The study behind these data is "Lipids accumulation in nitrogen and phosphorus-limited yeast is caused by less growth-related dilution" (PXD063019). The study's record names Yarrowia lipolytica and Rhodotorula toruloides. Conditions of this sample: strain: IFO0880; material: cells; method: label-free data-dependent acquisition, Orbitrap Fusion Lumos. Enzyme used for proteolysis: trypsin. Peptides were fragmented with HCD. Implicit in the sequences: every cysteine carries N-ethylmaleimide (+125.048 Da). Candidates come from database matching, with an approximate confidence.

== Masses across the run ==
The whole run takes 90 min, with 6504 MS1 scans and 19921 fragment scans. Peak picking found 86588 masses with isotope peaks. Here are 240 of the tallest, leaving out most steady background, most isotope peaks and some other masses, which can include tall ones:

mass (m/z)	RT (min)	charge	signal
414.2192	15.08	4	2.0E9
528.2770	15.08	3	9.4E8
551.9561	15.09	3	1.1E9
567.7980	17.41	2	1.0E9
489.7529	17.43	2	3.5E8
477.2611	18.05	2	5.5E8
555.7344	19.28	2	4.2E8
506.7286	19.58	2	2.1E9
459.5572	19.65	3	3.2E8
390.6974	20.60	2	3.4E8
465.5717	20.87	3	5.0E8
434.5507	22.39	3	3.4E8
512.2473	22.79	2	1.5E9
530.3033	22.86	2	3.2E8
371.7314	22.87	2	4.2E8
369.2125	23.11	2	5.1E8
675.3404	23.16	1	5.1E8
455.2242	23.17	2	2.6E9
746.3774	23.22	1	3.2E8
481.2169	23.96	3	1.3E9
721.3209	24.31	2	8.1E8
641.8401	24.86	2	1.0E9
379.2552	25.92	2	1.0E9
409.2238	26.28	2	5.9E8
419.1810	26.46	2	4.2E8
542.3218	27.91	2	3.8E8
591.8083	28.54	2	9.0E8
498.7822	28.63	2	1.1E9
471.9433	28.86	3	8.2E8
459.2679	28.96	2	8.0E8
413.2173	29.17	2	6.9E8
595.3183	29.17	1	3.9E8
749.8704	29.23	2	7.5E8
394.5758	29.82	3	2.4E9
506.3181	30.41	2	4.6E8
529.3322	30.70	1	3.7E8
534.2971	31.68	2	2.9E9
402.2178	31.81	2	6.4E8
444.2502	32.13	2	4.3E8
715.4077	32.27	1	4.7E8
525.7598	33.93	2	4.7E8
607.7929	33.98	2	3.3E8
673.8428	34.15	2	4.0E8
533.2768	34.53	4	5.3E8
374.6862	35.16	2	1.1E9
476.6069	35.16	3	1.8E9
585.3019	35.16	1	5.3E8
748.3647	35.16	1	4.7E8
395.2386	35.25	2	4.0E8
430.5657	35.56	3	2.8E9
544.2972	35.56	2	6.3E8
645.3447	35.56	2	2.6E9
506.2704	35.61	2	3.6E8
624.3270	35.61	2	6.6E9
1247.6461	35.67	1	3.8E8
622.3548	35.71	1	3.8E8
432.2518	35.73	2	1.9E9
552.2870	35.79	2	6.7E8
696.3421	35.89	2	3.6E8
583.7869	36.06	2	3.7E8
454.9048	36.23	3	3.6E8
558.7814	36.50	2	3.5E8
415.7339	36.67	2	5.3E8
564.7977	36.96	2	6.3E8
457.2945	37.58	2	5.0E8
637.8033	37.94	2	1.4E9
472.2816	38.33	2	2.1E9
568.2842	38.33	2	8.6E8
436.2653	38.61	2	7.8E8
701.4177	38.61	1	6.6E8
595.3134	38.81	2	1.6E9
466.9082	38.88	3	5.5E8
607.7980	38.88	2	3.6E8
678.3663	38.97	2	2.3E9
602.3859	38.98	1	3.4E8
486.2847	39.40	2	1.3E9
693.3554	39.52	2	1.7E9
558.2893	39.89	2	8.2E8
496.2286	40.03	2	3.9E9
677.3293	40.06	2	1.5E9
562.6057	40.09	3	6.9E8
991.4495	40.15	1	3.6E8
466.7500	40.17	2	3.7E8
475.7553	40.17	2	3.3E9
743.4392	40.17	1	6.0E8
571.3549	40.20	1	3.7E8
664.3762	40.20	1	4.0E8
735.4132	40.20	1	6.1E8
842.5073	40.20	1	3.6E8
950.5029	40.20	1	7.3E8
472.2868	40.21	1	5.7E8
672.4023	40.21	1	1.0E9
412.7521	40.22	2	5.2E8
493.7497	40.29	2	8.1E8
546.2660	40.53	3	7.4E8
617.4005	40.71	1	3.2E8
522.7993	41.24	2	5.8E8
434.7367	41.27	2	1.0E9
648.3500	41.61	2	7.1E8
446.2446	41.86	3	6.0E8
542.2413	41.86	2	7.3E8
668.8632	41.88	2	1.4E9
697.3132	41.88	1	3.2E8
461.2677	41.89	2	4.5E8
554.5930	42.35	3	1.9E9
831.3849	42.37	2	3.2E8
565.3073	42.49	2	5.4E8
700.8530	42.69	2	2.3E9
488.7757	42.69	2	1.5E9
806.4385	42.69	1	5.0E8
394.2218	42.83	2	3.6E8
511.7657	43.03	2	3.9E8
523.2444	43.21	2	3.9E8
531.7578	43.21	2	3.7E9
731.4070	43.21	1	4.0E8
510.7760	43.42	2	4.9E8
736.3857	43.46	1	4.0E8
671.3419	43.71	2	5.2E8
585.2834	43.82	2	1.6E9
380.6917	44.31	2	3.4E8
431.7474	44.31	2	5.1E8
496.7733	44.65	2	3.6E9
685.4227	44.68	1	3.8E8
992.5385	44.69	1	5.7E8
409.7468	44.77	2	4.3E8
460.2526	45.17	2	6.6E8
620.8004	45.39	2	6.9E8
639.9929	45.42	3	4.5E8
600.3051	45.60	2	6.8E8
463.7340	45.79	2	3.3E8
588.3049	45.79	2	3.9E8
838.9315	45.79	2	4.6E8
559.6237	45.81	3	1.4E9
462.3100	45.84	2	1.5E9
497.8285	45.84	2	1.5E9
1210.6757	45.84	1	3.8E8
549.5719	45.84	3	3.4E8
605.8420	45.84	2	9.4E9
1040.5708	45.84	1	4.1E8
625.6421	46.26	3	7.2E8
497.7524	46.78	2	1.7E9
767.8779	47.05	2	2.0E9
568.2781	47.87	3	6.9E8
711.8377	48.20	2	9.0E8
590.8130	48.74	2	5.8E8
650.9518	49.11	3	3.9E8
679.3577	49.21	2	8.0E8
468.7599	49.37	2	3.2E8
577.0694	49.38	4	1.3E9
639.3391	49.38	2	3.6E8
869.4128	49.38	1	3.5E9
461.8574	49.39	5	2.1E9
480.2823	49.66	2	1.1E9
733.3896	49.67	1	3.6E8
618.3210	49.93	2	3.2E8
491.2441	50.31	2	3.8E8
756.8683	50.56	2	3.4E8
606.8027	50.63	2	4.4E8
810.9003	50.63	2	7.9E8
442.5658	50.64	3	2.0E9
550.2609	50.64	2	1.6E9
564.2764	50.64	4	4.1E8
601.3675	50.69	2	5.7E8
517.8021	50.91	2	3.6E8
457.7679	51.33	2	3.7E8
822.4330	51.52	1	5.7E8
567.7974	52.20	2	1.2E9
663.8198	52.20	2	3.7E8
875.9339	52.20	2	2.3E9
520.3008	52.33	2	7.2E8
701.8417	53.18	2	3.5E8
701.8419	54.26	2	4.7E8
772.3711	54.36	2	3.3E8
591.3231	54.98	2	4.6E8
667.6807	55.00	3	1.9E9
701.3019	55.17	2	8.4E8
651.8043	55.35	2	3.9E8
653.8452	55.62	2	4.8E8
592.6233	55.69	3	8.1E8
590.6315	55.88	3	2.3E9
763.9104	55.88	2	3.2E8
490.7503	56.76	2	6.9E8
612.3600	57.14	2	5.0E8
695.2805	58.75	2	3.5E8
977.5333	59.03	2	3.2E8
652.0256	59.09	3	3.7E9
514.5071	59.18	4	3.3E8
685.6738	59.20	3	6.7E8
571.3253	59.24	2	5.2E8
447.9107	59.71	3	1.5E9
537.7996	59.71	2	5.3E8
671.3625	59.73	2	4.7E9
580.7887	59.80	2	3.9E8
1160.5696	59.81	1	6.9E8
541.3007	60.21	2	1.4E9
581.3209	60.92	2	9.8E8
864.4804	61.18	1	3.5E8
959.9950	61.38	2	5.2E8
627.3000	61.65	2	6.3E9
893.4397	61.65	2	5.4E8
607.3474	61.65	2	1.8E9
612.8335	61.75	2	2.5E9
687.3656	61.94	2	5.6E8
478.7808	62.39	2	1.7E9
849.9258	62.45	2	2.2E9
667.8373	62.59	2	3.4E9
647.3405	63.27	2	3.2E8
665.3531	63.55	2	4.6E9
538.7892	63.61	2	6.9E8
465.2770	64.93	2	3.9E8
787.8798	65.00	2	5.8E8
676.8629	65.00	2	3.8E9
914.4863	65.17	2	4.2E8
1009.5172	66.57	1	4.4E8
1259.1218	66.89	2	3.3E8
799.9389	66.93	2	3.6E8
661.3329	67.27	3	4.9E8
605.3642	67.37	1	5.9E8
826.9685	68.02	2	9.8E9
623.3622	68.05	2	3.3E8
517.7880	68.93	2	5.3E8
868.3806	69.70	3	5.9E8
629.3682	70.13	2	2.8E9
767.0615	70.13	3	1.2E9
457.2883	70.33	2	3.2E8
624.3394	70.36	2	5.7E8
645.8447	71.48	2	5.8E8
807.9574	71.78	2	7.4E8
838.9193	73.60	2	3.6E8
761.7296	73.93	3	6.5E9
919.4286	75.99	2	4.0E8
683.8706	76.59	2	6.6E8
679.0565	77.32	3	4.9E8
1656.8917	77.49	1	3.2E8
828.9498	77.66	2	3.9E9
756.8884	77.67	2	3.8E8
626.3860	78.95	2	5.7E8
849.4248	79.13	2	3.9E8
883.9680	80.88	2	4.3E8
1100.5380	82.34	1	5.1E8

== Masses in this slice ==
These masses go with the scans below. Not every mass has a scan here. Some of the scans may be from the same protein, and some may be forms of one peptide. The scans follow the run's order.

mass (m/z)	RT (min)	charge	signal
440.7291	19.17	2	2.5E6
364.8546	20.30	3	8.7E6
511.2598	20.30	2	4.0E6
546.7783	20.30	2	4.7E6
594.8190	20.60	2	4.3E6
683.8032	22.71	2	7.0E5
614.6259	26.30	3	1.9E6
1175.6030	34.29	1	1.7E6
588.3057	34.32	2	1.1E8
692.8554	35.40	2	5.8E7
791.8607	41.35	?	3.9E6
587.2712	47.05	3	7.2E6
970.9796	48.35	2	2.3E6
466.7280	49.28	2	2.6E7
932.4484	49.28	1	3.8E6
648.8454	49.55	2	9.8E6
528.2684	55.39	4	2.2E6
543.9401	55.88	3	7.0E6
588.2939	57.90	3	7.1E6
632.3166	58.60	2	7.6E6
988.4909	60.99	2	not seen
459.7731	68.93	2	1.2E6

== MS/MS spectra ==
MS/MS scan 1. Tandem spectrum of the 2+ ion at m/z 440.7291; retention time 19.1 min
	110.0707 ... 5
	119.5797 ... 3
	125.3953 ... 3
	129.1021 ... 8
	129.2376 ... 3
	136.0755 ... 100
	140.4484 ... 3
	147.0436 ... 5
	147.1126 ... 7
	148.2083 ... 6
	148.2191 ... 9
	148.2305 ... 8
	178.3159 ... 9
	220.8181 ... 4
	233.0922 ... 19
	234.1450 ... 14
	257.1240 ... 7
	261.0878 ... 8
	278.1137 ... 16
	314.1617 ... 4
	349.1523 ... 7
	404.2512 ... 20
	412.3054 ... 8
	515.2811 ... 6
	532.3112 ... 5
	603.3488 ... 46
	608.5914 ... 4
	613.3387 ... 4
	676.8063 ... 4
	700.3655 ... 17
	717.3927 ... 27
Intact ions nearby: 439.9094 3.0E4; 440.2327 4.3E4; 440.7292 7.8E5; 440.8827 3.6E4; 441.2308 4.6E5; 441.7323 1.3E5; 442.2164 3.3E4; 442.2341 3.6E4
Labelled peaks: 136.0755 = immonium Y, 603.3488 = y6, 717.3927 = y7, 404.2512 = y4, 700.3655 = y7-NH3, 278.1137 = b2, 234.1450 = y2, 129.1021 = y1-H2O, 261.0878 = b2-NH3, 257.1240 = int(AQG), 147.1126 = y1, 349.1523 = b3, 515.2811 = y5-NH3, 532.3112 = y5
Top candidate: YNAQGLSK
Match probability: 0.99
Lower-ranked matches: -

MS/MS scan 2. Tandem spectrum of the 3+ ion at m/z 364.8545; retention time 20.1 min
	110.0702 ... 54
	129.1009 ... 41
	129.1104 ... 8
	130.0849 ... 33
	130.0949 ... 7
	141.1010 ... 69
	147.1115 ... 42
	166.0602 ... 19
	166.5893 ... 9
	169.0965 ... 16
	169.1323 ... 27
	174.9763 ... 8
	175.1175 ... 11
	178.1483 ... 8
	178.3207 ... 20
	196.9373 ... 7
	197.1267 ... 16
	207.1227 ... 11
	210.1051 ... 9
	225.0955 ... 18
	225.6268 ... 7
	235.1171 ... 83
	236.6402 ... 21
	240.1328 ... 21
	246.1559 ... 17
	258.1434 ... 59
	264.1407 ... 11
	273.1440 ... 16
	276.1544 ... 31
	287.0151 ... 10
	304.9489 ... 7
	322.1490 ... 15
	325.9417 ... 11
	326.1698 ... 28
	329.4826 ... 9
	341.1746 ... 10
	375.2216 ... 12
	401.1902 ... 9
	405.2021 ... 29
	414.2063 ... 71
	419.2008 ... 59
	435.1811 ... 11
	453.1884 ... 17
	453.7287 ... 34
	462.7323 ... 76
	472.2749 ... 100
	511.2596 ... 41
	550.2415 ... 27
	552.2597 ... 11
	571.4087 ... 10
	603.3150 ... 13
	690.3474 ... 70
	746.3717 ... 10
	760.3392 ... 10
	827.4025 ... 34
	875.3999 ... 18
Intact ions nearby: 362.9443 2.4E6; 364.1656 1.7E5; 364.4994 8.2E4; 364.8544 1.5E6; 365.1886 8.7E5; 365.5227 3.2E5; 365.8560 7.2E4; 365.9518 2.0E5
Labelled peaks: 472.2749 = y4, 235.1171 = int(PH), 462.7323 = y8++, 414.2063 = y7++, 690.3474 = y6, 141.1010 = a2, 419.2008 = int(PPHS), 258.1434 = y2-H2O, 110.0702 = immonium H, 147.1115 = y1, 511.2596 = y9++, 129.1009 = y1-H2O, 453.7287 = y8-H2O++, 827.4025 = y7, 130.0849 = y1-NH3, 276.1544 = y2, 405.2021 = y7-H2O++, 326.1698 = int(PVE), 550.2415 = int(PPHSM), 169.1323 = int(PV-CO), 236.6402 = y4++, 225.0955 = int(HS), 453.1884 = int(PHSM), 169.0965 = b2, 197.1267 = int(PV), 322.1490 = int(PHS), 603.3150 = y5, 375.2216 = y3, 207.1227 = int(PH-CO), 341.1746 = y9+++
Top candidate: APPHSMPVEK
Match probability: 0.99
Lower-ranked matches: -

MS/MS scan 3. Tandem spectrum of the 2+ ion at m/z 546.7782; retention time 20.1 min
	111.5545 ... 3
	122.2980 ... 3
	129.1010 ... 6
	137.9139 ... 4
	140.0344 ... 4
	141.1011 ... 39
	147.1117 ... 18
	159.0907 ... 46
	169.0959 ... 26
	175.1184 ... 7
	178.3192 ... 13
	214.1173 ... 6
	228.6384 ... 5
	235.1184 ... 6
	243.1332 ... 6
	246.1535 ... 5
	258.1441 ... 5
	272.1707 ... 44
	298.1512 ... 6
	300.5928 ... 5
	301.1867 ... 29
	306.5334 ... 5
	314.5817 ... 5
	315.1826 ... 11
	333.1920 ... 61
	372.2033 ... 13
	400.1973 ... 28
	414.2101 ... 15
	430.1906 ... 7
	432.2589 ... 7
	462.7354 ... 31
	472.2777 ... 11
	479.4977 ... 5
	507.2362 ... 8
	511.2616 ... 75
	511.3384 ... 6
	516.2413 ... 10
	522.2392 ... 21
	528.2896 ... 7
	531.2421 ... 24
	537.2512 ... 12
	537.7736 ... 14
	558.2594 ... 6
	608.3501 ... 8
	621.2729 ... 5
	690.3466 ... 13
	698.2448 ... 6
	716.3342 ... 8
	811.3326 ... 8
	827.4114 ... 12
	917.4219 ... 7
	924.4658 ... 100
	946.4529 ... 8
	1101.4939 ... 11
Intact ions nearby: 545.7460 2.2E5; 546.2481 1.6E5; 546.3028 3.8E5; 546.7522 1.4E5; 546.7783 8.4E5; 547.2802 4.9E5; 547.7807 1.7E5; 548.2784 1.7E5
The same neutral mass as scan 2, in a different charge state and at about the same time. The peaks in common include that scan's b2, y1, y4, y6, y7, y7++, y8++ and y9++.
Labelled peaks: 924.4658 = y8, 511.2616 = y9++, 141.1011 = a2, 462.7354 = y8++, 400.1973 = b8-H2O++, 169.0959 = b2, 147.1117 = y1, 414.2101 = y7++, 537.7736 = precursor-H2O++, 690.3466 = y6, 827.4114 = y7, 472.2777 = y4, 946.4529 = b9, 235.1184 = int(PH), 129.1010 = y1-H2O, 258.1441 = y2-H2O, 621.2729 = b6
Top candidate: APPHSMPVEK
Match probability: 0.98
Lower-ranked matches: -

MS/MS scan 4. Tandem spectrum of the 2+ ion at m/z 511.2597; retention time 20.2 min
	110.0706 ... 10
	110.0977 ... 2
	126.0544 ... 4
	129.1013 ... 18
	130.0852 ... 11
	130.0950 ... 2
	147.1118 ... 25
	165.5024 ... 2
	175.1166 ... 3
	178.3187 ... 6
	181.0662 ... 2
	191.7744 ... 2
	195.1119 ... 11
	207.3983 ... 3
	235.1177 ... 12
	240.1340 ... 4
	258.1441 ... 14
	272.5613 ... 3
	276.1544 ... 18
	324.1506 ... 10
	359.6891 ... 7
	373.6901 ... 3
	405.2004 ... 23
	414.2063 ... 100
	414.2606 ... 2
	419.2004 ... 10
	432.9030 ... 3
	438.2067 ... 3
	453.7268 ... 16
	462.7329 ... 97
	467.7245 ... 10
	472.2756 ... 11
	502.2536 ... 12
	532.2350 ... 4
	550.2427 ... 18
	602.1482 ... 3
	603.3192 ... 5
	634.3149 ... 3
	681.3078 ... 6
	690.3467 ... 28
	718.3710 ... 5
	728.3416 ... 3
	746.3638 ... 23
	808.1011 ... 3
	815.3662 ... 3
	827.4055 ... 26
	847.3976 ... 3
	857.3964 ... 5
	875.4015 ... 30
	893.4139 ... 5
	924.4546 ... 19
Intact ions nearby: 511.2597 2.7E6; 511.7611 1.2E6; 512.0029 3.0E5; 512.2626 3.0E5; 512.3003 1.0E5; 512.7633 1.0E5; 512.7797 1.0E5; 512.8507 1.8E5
Relative to scan 2, the neutral mass is about 71.04 Da lighter. The two peak together, so the shorter may have broken off the longer in the ion source. Recurring here: that scan's y1, y2, y4, y5, y6, y7, y7++ and y8++.
Labelled peaks: 414.2063 = y7++, 462.7329 = y8++, 875.4015 = b8, 690.3467 = y6, 827.4055 = y7, 147.1118 = y1, 746.3638 = b7, 405.2004 = y7-H2O++, 924.4546 = y8, 550.2427 = b5, 276.1544 = y2, 129.1013 = y1-H2O, 453.7268 = y8-H2O++, 258.1441 = y2-H2O, 502.2536 = precursor-H2O++, 235.1177 = int(PH), 472.2756 = y4, 195.1119 = b2, 130.0852 = y1-NH3, 110.0706 = immonium H, 324.1506 = b6++, 419.2004 = b4, 718.3710 = a7, 603.3192 = y5, 857.3964 = b8-H2O, 532.2350 = b5-H2O, 438.2067 = b8++
Top candidate: PPHSMPVEK
Match probability: 0.99
Lower-ranked matches: -

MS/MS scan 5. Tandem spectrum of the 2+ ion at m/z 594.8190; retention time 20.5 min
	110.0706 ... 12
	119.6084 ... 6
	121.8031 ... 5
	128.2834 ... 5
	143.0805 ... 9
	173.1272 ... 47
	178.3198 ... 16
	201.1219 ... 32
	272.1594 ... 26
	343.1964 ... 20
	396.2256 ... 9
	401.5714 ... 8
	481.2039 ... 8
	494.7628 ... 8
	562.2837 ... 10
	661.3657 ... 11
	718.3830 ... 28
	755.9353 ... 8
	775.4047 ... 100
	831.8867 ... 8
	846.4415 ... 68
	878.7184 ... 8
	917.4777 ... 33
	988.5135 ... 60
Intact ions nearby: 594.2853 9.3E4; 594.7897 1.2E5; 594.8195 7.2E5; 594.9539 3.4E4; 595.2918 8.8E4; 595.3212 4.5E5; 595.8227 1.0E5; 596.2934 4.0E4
Labelled peaks: 775.4047 = y8, 846.4415 = y9, 988.5135 = y11, 173.1272 = a2, 917.4777 = y10, 201.1219 = b2, 718.3830 = y7, 272.1594 = b3, 343.1964 = b4, 661.3657 = y6, 396.2256 = b5-H2O, 143.0805 = int(AA), 494.7628 = y11++
Top candidate: TVAAAGGSAVQTR
Match probability: 0.99
Lower-ranked matches: -

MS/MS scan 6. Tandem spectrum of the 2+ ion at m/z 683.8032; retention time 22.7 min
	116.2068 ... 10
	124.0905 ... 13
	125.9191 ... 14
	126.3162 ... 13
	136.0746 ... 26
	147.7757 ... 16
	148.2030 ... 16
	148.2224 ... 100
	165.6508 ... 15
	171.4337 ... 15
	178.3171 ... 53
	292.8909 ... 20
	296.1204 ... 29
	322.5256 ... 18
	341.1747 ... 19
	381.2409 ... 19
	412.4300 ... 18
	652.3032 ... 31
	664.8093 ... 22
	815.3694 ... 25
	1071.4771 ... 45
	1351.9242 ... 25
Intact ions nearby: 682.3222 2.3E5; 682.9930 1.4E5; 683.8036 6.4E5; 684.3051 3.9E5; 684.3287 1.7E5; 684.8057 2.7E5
Labelled peaks: 1071.4771 = b10, 652.3032 = b7, 296.1204 = y2, 136.0746 = immonium Y, 815.3694 = b8
Top candidate: AEHATAAYQQYN
Match probability: 0.80
Lower-ranked matches: another sequence or form - 0.20

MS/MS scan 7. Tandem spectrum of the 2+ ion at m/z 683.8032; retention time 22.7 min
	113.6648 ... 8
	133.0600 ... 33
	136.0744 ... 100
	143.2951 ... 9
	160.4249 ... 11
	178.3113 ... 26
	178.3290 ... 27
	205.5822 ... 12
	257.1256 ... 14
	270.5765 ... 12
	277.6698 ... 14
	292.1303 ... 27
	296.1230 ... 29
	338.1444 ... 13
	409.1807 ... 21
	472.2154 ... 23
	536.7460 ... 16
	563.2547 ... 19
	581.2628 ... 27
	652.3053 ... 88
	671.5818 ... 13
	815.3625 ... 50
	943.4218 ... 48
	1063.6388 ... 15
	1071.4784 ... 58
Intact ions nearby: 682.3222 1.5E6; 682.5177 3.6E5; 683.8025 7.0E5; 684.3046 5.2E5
Labelled peaks: 136.0744 = immonium Y, 652.3053 = b7, 1071.4784 = b10, 815.3625 = b8, 943.4218 = b9, 133.0600 = y1, 296.1230 = y2, 292.1303 = int(YQ), 581.2628 = b6, 472.2154 = b9++, 409.1807 = b4, 563.2547 = b6-H2O, 338.1444 = b3
Top candidate: AEHATAAYQQYN
Match probability: 0.99
Lower-ranked matches: -

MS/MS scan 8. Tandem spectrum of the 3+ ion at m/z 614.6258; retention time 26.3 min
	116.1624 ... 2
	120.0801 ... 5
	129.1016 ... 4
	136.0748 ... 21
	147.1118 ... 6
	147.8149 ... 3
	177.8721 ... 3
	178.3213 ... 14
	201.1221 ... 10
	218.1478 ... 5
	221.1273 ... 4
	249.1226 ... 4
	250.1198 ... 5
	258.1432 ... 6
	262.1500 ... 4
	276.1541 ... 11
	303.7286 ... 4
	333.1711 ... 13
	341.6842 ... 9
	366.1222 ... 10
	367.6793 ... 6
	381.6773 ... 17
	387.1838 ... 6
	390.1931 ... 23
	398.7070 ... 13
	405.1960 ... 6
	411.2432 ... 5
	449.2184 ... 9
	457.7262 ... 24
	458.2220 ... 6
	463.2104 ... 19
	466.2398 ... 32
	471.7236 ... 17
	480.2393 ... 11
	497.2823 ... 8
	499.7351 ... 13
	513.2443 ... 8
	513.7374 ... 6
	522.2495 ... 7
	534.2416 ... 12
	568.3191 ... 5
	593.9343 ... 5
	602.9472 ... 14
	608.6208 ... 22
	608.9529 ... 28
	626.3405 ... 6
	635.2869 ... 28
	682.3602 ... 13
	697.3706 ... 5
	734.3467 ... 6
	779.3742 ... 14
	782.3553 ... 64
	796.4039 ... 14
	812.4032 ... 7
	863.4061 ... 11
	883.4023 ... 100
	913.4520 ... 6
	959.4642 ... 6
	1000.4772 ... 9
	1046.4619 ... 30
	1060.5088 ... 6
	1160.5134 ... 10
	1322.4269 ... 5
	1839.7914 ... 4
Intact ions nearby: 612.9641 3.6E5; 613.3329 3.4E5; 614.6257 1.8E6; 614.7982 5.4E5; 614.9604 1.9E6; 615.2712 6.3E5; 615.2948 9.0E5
Labelled peaks: 883.4023 = y7, 782.3553 = y6, 1046.4619 = y8, 635.2869 = y5, 608.9529 = precursor-NH3+++, 390.1931 = b7-NH3++, 608.6208 = precursor-H2O+++, 136.0748 = immonium Y, 471.7236 = b8-NH3++, 796.4039 = b7, 779.3742 = b7-NH3, 333.1711 = b6-NH3++, 682.3602 = b6, 398.7070 = b7++, 534.2416 = y4, 480.2393 = b8++, 276.1541 = y2, 1160.5134 = y9, 341.6842 = b6++, 497.2823 = b4, 522.2495 = b9-NH3++, 1060.5088 = b9, 405.1960 = y3, 258.1432 = y2-H2O, 147.1118 = y1, 387.1838 = y3-H2O, 959.4642 = b8, 120.0801 = immonium F, 568.3191 = b5, 221.1273 = int(TF-CO), 249.1226 = int(TF), 129.1016 = y1-H2O
Top candidate: RKPDANNYTFTEEEK
Match probability: 0.99
Lower-ranked matches: -

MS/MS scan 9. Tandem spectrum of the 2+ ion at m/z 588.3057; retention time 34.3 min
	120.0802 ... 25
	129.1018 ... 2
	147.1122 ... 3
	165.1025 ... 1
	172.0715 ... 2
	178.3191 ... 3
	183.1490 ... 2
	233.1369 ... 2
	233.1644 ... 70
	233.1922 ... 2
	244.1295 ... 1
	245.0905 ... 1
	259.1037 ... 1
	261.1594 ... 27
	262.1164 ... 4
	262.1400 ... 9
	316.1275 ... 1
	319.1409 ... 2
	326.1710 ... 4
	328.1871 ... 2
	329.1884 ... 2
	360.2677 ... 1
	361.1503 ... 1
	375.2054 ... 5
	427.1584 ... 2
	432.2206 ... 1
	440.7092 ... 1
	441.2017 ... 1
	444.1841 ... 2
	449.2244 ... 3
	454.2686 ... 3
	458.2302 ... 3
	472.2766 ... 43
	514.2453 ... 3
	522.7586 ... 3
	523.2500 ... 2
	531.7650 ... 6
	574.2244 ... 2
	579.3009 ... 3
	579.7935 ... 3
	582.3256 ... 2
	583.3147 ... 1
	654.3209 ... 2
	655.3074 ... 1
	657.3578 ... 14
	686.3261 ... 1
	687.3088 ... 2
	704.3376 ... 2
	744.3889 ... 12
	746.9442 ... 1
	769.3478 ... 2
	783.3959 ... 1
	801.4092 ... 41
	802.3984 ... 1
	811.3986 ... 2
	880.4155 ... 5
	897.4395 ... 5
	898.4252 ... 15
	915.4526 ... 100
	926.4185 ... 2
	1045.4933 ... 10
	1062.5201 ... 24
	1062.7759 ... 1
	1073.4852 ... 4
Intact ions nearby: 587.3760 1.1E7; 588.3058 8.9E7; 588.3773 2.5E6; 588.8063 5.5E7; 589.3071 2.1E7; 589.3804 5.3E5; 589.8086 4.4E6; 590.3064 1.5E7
Labelled peaks: 915.4526 = y9, 233.1644 = a2, 472.2766 = y4, 801.4092 = y8, 261.1594 = b2, 120.0802 = immonium F, 1062.5201 = y10, 898.4252 = y9-NH3, 657.3578 = y6, 744.3889 = y7, 1045.4933 = y10-NH3, 262.1400 = y2, 531.7650 = y10++, 897.4395 = b9-NH3, 375.2054 = b3, 326.1710 = int(PID), 262.1164 = int(FN), 147.1122 = y1, 458.2302 = y9++, 579.3009 = precursor-H2O++, 449.2244 = y9-H2O++, 579.7935 = precursor-NH3++, 522.7586 = y10-H2O++, 454.2686 = y4-H2O, 704.3376 = b7, 319.1409 = int(FNG), 687.3088 = b7-NH3, 582.3256 = y5-H2O, 172.0715 = int(NG), 129.1018 = y1-H2O, 523.2500 = y10-NH3++, 686.3261 = b7-H2O, 432.2206 = b4, 316.1275 = int(NGSG), 244.1295 = y2-H2O, 259.1037 = int(NGS), 783.3959 = y8-H2O, 583.3147 = y5-NH3
Top candidate: IFNGSGQPIDK
Match probability: 0.99
Lower-ranked matches: -

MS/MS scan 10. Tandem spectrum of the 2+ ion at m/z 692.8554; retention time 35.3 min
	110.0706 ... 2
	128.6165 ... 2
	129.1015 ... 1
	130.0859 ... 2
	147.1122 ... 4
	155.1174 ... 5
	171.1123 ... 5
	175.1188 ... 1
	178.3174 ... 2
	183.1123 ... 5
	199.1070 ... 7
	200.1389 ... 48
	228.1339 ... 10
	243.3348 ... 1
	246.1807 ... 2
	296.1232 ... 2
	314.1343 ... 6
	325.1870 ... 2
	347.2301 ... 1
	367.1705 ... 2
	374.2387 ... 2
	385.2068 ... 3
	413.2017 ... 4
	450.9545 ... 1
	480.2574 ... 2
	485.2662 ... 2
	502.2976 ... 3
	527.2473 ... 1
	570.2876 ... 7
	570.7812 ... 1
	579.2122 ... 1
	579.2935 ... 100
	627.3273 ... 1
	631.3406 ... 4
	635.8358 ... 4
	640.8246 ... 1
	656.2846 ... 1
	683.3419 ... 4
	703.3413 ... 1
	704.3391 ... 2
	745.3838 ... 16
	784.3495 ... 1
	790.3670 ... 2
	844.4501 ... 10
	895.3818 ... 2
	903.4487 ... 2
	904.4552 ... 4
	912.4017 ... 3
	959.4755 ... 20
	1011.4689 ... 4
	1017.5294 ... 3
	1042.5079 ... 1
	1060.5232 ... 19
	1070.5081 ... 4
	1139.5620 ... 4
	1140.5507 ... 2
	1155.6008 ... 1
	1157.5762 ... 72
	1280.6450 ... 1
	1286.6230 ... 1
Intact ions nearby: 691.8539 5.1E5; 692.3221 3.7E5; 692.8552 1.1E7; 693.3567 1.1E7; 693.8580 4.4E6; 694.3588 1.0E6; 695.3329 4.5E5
Labelled peaks: 579.2935 = y10++, 1157.5762 = y10, 200.1389 = a2, 959.4755 = y8, 1060.5232 = y9, 745.3838 = y6, 844.4501 = y7, 228.1339 = b2, 199.1070 = int(PT), 570.2876 = y10-H2O++, 314.1343 = int(PTD), 171.1123 = int(PT-CO), 635.8358 = y11++, 1139.5620 = y10-H2O, 1011.4689 = b9, 147.1122 = y1, 413.2017 = int(PTDV), 631.3406 = y5, 502.2976 = y4, 1140.5507 = y10-NH3, 374.2387 = y3, 130.0859 = y1-NH3, 325.1870 = b3, 246.1807 = y2, 296.1232 = int(PTD-H2O), 485.2662 = y4-NH3, 527.2473 = int(PTDVN), 129.1015 = y1-H2O, 1042.5079 = y9-H2O, 627.3273 = y11-NH3++, 570.7812 = y10-NH3++, 656.2846 = int(PTDVNE)
Top candidate: NLPTDVNEQQVK
Match probability: 0.99
Lower-ranked matches: -

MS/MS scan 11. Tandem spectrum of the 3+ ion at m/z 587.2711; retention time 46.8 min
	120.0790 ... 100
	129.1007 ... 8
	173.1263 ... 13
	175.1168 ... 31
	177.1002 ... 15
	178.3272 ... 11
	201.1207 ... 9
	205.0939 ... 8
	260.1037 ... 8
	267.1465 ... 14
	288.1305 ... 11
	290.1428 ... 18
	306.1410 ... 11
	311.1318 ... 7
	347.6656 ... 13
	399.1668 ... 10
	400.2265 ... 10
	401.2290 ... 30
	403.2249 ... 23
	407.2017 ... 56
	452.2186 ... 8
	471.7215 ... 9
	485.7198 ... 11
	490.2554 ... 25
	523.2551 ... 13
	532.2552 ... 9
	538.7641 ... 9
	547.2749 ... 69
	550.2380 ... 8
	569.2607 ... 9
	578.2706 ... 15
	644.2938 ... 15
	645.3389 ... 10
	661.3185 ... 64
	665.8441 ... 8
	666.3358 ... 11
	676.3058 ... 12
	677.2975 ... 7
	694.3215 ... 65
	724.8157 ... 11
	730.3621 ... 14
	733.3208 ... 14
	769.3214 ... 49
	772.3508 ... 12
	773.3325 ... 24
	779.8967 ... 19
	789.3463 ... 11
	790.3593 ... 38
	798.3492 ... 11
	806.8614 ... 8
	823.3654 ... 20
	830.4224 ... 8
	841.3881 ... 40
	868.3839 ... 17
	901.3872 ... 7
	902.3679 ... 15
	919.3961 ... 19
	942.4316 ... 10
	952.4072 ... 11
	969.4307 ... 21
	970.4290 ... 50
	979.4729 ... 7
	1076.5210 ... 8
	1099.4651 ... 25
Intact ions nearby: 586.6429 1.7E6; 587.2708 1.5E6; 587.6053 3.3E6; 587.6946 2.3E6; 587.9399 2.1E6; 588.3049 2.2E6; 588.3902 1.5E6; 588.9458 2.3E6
Labelled peaks: 120.0790 = immonium F, 547.2749 = y5, 694.3215 = b5, 661.3185 = y6, 970.4290 = b7, 841.3881 = b6, 790.3593 = y7, 175.1168 = y1, 1099.4651 = b8, 490.2554 = y4, 773.3325 = y7-NH3, 403.2249 = y3, 919.3961 = y8, 290.1428 = y2, 644.2938 = y6-NH3, 902.3679 = y8-NH3, 267.1465 = a2, 733.3208 = y12++, 173.1263 = int(SL-CO), 347.6656 = b5++, 676.3058 = b5-H2O, 772.3508 = y7-H2O, 724.8157 = y12-NH3++, 798.3492 = y13-NH3++, 485.7198 = b7++, 942.4316 = a7, 201.1207 = int(SL), 550.2380 = b8++, 806.8614 = y13++, 677.2975 = b5-NH3, 901.3872 = y8-H2O
Top candidate: FFRQDFEENGSLDR
Match probability: 0.99
Lower-ranked matches: -

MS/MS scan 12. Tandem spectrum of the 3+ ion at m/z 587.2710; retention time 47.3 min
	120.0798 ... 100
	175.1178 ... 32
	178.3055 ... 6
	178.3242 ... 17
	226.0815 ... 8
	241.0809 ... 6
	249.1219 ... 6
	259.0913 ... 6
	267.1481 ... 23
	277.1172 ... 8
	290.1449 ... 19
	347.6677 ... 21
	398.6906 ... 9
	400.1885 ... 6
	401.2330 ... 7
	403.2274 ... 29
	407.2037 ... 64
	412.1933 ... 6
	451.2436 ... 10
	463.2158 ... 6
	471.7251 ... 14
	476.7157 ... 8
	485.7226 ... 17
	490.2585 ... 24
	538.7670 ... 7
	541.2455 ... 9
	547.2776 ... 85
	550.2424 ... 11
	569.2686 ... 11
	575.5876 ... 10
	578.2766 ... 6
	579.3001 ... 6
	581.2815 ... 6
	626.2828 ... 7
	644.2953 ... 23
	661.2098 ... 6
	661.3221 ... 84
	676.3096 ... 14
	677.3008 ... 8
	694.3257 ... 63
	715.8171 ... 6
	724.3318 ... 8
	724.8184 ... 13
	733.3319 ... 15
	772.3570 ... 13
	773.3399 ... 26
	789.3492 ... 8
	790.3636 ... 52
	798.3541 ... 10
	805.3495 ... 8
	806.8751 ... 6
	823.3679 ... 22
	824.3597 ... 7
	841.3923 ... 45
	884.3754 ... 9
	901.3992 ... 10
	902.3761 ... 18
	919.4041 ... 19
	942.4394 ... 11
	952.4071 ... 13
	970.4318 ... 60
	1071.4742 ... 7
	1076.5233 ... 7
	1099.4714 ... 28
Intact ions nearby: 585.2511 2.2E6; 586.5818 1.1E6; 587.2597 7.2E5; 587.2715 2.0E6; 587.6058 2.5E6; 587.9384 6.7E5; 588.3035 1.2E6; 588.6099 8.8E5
The same precursor as scan 11 and at about the same time. Shared peaks include scan 11's y2, y3, y4, y5, y6, y7, y8 and y12++.
Labelled peaks: 120.0798 = immonium F, 547.2776 = y5, 661.3221 = y6, 694.3257 = b5, 970.4318 = b7, 790.3636 = y7, 841.3923 = b6, 175.1178 = y1, 403.2274 = y3, 1099.4714 = b8, 773.3399 = y7-NH3, 490.2585 = y4, 267.1481 = a2, 644.2953 = y6-NH3, 347.6677 = b5++, 290.1449 = y2, 919.4041 = y8, 902.3761 = y8-NH3, 485.7226 = b7++, 733.3319 = y12++, 676.3096 = b5-H2O, 772.3570 = y7-H2O, 724.8184 = y12-NH3++, 942.4394 = a7, 550.2424 = b8++, 451.2436 = b3, 798.3541 = y13-NH3++, 901.3992 = y8-H2O, 724.3318 = y12-H2O++, 277.1172 = int(FE), 476.7157 = b7-H2O++, 677.3008 = b5-NH3, 824.3597 = b6-NH3, 412.1933 = b6-H2O++, 259.0913 = int(EE), 579.3001 = b4, 400.1885 = int(RQD), 241.0809 = int(EE-H2O), 249.1219 = int(FE-CO)
Top candidate: FFRQDFEENGSLDR
Match probability: 0.99
Lower-ranked matches: -

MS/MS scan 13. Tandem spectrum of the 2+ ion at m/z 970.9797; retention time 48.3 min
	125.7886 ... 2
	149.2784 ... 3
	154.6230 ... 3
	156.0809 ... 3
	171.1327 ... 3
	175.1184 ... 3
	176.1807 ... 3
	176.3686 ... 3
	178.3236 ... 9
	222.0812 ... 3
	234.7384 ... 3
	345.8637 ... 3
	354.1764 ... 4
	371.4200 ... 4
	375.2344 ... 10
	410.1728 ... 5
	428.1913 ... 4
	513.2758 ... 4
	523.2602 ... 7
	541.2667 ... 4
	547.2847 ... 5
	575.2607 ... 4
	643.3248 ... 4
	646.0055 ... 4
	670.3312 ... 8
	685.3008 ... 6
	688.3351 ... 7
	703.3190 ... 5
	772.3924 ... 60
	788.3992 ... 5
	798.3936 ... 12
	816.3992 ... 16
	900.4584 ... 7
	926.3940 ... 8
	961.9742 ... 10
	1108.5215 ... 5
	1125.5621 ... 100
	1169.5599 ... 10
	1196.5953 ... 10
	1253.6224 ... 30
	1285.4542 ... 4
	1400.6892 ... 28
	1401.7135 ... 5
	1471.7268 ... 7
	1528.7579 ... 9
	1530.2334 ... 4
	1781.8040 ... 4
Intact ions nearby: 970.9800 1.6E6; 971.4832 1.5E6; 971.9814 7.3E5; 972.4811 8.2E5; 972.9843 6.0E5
Labelled peaks: 1125.5621 = y11, 772.3924 = y8, 1253.6224 = y13, 1400.6892 = y14, 816.3992 = b11, 798.3936 = b11-H2O, 1196.5953 = y12, 375.2344 = y3, 961.9742 = precursor-H2O++, 1169.5599 = b14, 1528.7579 = y16, 670.3312 = b9-H2O, 900.4584 = y9, 688.3351 = b9, 523.2602 = b8-H2O, 1471.7268 = y15, 547.2847 = y5, 788.3992 = a11, 354.1764 = int(PQQ), 513.2758 = a8, 541.2667 = b8, 175.1184 = y1
Top candidate: IGGGGAGAFGAPQQPGAGDLSR
Match probability: 0.99
Lower-ranked matches: -

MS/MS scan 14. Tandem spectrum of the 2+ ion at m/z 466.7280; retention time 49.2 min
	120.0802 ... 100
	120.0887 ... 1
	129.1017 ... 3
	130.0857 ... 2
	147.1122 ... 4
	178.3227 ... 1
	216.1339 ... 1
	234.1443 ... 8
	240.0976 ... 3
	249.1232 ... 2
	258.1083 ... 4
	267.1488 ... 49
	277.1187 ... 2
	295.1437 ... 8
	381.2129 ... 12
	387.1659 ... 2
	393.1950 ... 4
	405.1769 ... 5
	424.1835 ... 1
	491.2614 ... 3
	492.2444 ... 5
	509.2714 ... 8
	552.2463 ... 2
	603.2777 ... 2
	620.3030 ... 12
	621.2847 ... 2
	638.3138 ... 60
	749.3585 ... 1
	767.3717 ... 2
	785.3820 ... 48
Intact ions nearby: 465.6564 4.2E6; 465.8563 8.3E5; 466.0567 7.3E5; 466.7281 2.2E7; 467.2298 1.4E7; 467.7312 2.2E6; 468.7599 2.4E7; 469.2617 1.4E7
Labelled peaks: 120.0802 = immonium F, 638.3138 = y5, 267.1488 = a2, 785.3820 = y6, 620.3030 = y5-H2O, 381.2129 = y3, 234.1443 = y2, 295.1437 = b2, 509.2714 = y4, 405.1769 = int(FEQ), 492.2444 = y4-NH3, 393.1950 = y6++, 258.1083 = int(EQ), 147.1122 = y1, 491.2614 = y4-H2O, 240.0976 = int(EQ-H2O), 129.1017 = y1-H2O, 277.1187 = int(FE), 130.0857 = y1-NH3, 387.1659 = int(FEQ-H2O), 249.1232 = int(FE-CO), 767.3717 = y6-H2O, 621.2847 = y5-NH3, 552.2463 = b4, 216.1339 = y2-H2O, 424.1835 = b3
Top candidate: FFEQFSK
Match probability: 0.99
Lower-ranked matches: -

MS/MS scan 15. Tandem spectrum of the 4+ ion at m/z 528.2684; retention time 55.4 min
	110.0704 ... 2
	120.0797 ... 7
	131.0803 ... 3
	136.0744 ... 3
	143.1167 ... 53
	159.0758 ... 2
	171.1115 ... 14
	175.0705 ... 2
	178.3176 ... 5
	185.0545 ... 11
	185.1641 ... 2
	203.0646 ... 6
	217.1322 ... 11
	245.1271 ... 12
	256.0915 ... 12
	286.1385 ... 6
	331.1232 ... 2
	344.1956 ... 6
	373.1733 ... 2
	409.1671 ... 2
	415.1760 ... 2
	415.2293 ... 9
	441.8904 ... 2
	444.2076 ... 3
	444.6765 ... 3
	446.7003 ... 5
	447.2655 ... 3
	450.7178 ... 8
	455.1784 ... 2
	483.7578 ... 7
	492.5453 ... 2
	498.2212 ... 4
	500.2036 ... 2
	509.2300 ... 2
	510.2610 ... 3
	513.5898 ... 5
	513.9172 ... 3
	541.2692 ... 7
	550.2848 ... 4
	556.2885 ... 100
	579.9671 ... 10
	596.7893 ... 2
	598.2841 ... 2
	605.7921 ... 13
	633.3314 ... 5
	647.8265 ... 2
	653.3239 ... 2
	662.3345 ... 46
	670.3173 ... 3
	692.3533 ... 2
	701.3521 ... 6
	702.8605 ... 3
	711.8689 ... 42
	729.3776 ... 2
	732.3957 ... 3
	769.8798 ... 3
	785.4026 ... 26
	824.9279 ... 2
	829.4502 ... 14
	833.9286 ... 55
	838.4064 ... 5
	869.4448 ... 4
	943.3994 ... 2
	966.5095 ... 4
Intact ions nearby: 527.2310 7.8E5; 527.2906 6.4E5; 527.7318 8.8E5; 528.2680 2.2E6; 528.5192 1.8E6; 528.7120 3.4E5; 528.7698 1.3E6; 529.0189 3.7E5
Labelled peaks: 556.2885 = y15+++, 833.9286 = y15++, 143.1167 = a2, 662.3345 = y12++, 711.8689 = y13++, 785.4026 = y14++, 171.1115 = b2, 829.4502 = y8, 605.7921 = y11++, 245.1271 = int(PF), 185.0545 = int(DS-H2O), 217.1322 = int(PF-CO), 579.9671 = y16+++, 415.2293 = y8++, 120.0797 = immonium F, 483.7578 = y9++, 286.1385 = b3, 344.1956 = int(PFV), 203.0646 = int(DS), 701.3521 = int(PFVLED), 633.3314 = y6, 869.4448 = y16++, 966.5095 = y9, 131.0803 = int(SA-CO), 732.3957 = y7, 447.2655 = y4, 670.3173 = b7-H2O, 444.2076 = b5, 702.8605 = y13-H2O++, 175.0705 = int(DS-CO), 110.0704 = immonium H, 596.7893 = y11-H2O++, 653.3239 = y12-H2O++, 331.1232 = int(GESG), 824.9279 = y15-H2O++, 441.8904 = y12+++, 373.1733 = b4, 159.0758 = int(SA)
Top candidate: GLDSAPFVLEDHPVGESGRK
Match probability: 0.99
Lower-ranked matches: -

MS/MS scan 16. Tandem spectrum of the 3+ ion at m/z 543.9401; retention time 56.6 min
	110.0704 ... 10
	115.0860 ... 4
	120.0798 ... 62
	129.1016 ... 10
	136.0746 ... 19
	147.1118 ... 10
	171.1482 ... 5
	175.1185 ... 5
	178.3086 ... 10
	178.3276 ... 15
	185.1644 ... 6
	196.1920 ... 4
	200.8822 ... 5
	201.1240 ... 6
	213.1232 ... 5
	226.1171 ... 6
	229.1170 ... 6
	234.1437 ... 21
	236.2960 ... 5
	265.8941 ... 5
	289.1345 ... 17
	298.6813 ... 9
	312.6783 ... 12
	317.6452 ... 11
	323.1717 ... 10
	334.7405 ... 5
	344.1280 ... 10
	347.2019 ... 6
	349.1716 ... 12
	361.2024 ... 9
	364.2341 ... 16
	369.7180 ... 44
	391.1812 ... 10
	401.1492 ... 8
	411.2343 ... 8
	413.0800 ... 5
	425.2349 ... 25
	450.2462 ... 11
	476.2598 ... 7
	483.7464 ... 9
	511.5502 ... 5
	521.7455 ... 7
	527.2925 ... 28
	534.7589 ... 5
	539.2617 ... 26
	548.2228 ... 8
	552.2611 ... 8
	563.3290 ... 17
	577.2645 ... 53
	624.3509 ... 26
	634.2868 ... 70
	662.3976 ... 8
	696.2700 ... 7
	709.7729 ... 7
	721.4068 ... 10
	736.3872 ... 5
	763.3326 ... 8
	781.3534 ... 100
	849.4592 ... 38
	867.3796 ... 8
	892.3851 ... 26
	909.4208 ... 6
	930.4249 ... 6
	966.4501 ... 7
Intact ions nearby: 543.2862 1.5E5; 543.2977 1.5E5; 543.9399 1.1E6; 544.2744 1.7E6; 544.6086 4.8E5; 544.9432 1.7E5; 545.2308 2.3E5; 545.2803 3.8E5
Labelled peaks: 781.3534 = y7, 634.2868 = y6, 120.0798 = immonium F, 577.2645 = y5, 849.4592 = b7, 527.2925 = b4, 624.3509 = b5, 892.3851 = y8-NH3, 425.2349 = b7++, 234.1437 = y2, 136.0746 = immonium Y, 289.1345 = y5++, 364.2341 = b3, 312.6783 = b5++, 349.1716 = y3, 317.6452 = y6++, 721.4068 = b6, 147.1118 = y1, 110.0704 = immonium H, 391.1812 = y7++, 323.1717 = int(PPQ), 129.1016 = y1-H2O, 344.1280 = int(PMD), 361.2024 = b6++, 401.1492 = int(GPMD), 763.3326 = y7-H2O, 552.2611 = y10++, 226.1171 = int(PQ), 909.4208 = y8
Top candidate: ILHYPPQFGPMDSK
Match probability: 0.99
Lower-ranked matches: -

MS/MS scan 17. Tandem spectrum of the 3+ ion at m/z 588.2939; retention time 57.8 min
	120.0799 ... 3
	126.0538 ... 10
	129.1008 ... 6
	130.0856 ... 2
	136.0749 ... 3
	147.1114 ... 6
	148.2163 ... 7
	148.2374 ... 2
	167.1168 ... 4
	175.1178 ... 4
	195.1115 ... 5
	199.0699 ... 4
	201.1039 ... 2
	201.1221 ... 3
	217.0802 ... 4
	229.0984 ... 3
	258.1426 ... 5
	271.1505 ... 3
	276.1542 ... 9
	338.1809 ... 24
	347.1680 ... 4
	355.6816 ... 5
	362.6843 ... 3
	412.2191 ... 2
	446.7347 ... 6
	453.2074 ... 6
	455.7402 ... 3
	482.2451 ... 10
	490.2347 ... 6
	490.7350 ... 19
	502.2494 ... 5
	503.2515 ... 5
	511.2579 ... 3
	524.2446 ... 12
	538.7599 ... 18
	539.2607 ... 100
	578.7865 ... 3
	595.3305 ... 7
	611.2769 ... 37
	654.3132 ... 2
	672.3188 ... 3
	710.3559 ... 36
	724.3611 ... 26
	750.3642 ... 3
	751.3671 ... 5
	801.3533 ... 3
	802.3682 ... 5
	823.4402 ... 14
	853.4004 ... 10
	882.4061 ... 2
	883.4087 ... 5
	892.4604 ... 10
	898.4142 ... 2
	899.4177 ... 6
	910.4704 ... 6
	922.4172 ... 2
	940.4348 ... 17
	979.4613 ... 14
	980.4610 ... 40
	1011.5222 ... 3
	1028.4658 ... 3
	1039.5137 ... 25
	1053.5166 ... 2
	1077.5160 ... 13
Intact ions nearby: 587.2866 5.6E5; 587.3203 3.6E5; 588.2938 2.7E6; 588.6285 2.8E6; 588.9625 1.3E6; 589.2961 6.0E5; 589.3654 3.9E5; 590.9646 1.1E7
Labelled peaks: 611.2769 = y5, 710.3559 = b6, 724.3611 = y6, 1039.5137 = b9, 338.1809 = y2, 940.4348 = y8, 823.4402 = b7, 524.2446 = y4, 853.4004 = y7, 482.2451 = b4, 892.4604 = b8-H2O, 595.3305 = b5, 910.4704 = b8, 446.7347 = b8-H2O++, 453.2074 = y3, 355.6816 = b6++, 217.0802 = int(SE), 175.1178 = y1, 347.1680 = b6-NH3++, 199.0699 = int(SE-H2O), 511.2579 = b9-H2O++, 201.1221 = int(LS), 455.7402 = b8++, 136.0749 = immonium Y, 271.1505 = b2, 1011.5222 = a9, 362.6843 = y6++, 1053.5166 = y9, 412.2191 = b7++, 922.4172 = y8-H2O
Top candidate: RNPNIDLSELSADYR
Match probability: 0.99
Lower-ranked matches: -

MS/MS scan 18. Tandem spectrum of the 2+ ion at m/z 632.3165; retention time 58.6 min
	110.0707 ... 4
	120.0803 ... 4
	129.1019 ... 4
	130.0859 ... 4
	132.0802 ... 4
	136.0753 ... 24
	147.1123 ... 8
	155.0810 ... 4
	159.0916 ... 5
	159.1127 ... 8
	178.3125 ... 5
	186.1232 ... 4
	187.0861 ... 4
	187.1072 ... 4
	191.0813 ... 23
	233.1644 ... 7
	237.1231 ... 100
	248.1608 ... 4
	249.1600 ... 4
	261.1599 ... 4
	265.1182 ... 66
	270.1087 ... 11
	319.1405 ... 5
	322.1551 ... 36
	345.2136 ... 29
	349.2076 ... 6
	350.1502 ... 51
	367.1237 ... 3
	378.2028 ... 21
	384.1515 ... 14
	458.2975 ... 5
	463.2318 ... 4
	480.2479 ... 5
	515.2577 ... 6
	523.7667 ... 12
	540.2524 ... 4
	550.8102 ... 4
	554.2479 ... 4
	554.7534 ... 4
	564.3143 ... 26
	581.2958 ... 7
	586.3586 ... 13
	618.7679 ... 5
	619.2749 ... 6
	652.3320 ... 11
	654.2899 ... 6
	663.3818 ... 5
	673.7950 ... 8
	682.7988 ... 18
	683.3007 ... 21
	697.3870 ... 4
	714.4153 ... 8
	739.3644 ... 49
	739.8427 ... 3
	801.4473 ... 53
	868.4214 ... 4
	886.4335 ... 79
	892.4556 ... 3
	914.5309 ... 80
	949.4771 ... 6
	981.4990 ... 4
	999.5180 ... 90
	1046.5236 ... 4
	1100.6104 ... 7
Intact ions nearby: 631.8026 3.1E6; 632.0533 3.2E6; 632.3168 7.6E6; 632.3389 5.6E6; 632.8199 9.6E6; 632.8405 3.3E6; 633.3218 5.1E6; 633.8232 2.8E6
Labelled peaks: 237.1231 = a2, 999.5180 = y9, 886.4335 = y8, 265.1182 = b2, 739.3644 = y7, 136.0753 = immonium Y, 378.2028 = b3, 652.3320 = y6, 147.1123 = y1, 233.1644 = int(LF-CO), 581.2958 = y5, 349.2076 = y3, 480.2479 = y4, 981.4990 = y9-H2O, 868.4214 = y8-H2O, 120.0803 = immonium F, 248.1608 = y2, 130.0859 = y1-NH3, 129.1019 = y1-H2O, 261.1599 = int(LF)
Top candidate: TYLFSATMTTK
Match probability: 0.99
Lower-ranked matches: -
Likely interfering peptide: YWLSQGALPTK (2+), giving 345.2136 = y3, 350.1502 = b2, 458.2975 = y4, 463.2318 = b3, 586.3586 = y6, 714.4153 = y7, 801.4473 = y8, 914.5309 = y9, 1100.6104 = y10

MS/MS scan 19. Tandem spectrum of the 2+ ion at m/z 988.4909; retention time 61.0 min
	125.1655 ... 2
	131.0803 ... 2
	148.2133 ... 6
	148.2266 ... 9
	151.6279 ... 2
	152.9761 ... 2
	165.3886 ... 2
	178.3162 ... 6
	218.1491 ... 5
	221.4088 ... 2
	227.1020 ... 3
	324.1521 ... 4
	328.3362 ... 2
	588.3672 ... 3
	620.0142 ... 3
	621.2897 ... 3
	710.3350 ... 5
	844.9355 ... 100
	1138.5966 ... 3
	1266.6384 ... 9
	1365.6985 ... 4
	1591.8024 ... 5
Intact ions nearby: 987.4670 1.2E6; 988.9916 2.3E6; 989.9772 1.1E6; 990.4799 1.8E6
Labelled peaks: 844.9355 = y15++, 1266.6384 = y11, 1591.8024 = y14, 710.3350 = b7, 218.1491 = y2, 1365.6985 = y12, 324.1521 = int(EPP), 227.1020 = int(EP), 588.3672 = y6, 1138.5966 = y10, 131.0803 = a2
Top candidate: SAEPPEVQQYQMSALVAK
Match probability: 0.90
Lower-ranked matches: -

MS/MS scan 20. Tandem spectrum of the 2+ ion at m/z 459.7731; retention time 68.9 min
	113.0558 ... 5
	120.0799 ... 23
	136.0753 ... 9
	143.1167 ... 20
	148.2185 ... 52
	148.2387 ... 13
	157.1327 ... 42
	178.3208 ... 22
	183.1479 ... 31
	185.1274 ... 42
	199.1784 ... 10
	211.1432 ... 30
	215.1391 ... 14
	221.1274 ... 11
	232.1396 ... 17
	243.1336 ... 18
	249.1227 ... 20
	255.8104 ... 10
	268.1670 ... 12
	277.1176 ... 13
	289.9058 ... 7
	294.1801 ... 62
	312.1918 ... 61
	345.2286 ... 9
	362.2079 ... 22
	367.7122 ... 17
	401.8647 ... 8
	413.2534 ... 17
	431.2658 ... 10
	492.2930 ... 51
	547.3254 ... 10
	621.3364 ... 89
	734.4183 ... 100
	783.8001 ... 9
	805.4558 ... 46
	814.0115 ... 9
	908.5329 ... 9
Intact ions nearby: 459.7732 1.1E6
Labelled peaks: 734.4183 = y6, 621.3364 = y5, 492.2930 = y4, 805.4558 = y7, 157.1327 = a2, 185.1274 = b2, 120.0799 = immonium F, 249.1227 = int(EF-CO), 243.1336 = int(IE), 367.7122 = y6++, 232.1396 = y2, 215.1391 = int(IE-CO), 277.1176 = int(EF), 345.2286 = y3
Top candidate: LAIEFLGR
Match probability: 0.99
Lower-ranked matches: -

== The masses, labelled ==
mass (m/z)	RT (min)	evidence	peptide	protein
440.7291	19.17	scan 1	YNAQGLSK	BY PROTMAP: gi|647396479|emb|CDR38723.1| RHTO0S03e12574g1_1 [Rhodosporidium toruloides] (A0A0K3CRI7)
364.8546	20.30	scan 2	APPHSMPVEK	BY PROTMAP: gi|472581368|gb|EMS19107.1| NADH dehydrogenase (Ubiquinone) Fe-S protein 8 [Rhodosporidium toruloides NP11] gi|647395445|emb|CDR36862.1| RHTO0S02e07822g1_1 [Rhodosporidium toruloides] (A0A0K3CJ58)
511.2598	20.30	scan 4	PPHSMPVEK	BY PROTMAP: gi|472581368|gb|EMS19107.1| NADH dehydrogenase (Ubiquinone) Fe-S protein 8 [Rhodosporidium toruloides NP11] gi|647395445|emb|CDR36862.1| RHTO0S02e07822g1_1 [Rhodosporidium toruloides] (A0A0K3CJ58)
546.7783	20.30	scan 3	APPHSMPVEK	BY PROTMAP: gi|472581368|gb|EMS19107.1| NADH dehydrogenase (Ubiquinone) Fe-S protein 8 [Rhodosporidium toruloides NP11] gi|647395445|emb|CDR36862.1| RHTO0S02e07822g1_1 [Rhodosporidium toruloides] (A0A0K3CJ58)
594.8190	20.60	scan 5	TVAAAGGSAVQTR	BY PROTMAP: gi|647396479|emb|CDR38723.1| RHTO0S03e12574g1_1 [Rhodosporidium toruloides] (A0A0K3CRI7)
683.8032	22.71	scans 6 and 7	AEHATAAYQQYN	BY PROTMAP: gi|647396479|emb|CDR38723.1| RHTO0S03e12574g1_1 [Rhodosporidium toruloides] (A0A0K3CRI7)
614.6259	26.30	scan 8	RKPDANNYTFTEEEK	FAD/NAD(P)-binding domain-containing protein (A0A2T0A0N6)
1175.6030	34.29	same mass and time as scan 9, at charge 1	IFNGSGQPIDK	Vacuolar proton pump subunit B (A0A061BL90)
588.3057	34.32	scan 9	IFNGSGQPIDK	Vacuolar proton pump subunit B (A0A061BL90)
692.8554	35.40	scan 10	NLPTDVNEQQVK	BY PROTMAP: gi|647396479|emb|CDR38723.1| RHTO0S03e12574g1_1 [Rhodosporidium toruloides] (A0A0K3CRI7)
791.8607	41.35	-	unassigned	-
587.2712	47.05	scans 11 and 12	FFRQDFEENGSLDR	Vacuolar proton pump subunit B (A0A061BL90)
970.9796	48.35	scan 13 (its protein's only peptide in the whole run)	IGGGGAGAFGAPQQPGAGDLSR	BY PROTMAP: gi|472587295|gb|EMS24794.1| cold-shock DNA-binding domain containing protein [Rhodosporidium toruloides NP11] gi|647401222|emb|CDR47306.1| RHTO0S14e01992g1_1 [Rhodosporidium toruloides] (A0A0K3CA77) (rests on one peptide)
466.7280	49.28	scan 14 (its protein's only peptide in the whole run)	FFEQFSK	Peptide hydrolase (A0A0K3C9W7) (rests on one peptide)
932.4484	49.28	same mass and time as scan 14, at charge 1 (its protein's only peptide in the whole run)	FFEQFSK	Peptide hydrolase (A0A0K3C9W7) (rests on one peptide)
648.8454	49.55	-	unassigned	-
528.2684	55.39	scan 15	GLDSAPFVLEDHPVGESGRK	FAD/NAD(P)-binding domain-containing protein (A0A2T0A0N6)
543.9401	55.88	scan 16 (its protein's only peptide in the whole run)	ILHYPPQFGPMDSK	Fe2OG dioxygenase domain-containing protein (A0A2T0AAR1) (rests on one peptide)
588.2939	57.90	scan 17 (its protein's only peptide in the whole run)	RNPNIDLSELSADYR	BY PROTMAP: gi|472588587|gb|EMS26059.1| AGC/YANK protein kinase [Rhodosporidium toruloides NP11] gi|647396376|emb|CDR38506.1| RHTO0S03e10264g1_1 [Rhodosporidium toruloides] (A0A0K3CBR7) (rests on one peptide)
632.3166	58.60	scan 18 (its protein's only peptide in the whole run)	TYLFSATMTTK	RHTO0S26e01244g1_1 (A0A061BN51) (rests on one peptide)
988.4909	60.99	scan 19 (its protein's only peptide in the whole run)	SAEPPEVQQYQMSALVAK	Uncharacterized protein (A0A2S9ZVH0) (rests on one peptide)
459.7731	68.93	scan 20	LAIEFLGR	Vacuolar proton pump subunit B (A0A061BL90)

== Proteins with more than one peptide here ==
- Scans 1, 5, 7 and 10: 4 peptides of BY PROTMAP: gi|647396479|emb|CDR38723.1| RHTO0S03e12574g1_1 [Rhodosporidium toruloides] (FGENESH: predicted gene_17.26, A0A0K3CRI7). These scans cover residues 67-78, 95-102, 112-123 and 172-184 of its 240 residues. Scan 6 may belong here too.
- Scans 2, 3 and 4: 2 peptides of BY PROTMAP: gi|472581368|gb|EMS19107.1| NADH dehydrogenase (Ubiquinone) Fe-S protein 8 [Rhodosporidium toruloides NP11] gi|647395445|emb|CDR36862.1| RHTO0S02e07822g1_1 [Rhodosporidium toruloides] (FGENESH: predicted gene_8.246, A0A0K3CJ58). These scans cover residues 47-56 of its 236 residues.
- Scans 8 and 15: 2 peptides of FAD/NAD(P)-binding domain-containing protein (AAT19DRAFT_10420, A0A2T0A0N6). These scans cover residues 15-34 and 260-274 of its 601 residues.
- Scans 9, 11, 12 and 20: 3 peptides of Vacuolar proton pump subunit B (RHTO0S_20e00298g, A0A061BL90). These scans cover residues 117-127, 240-253 and 447-454 of its 517 residues.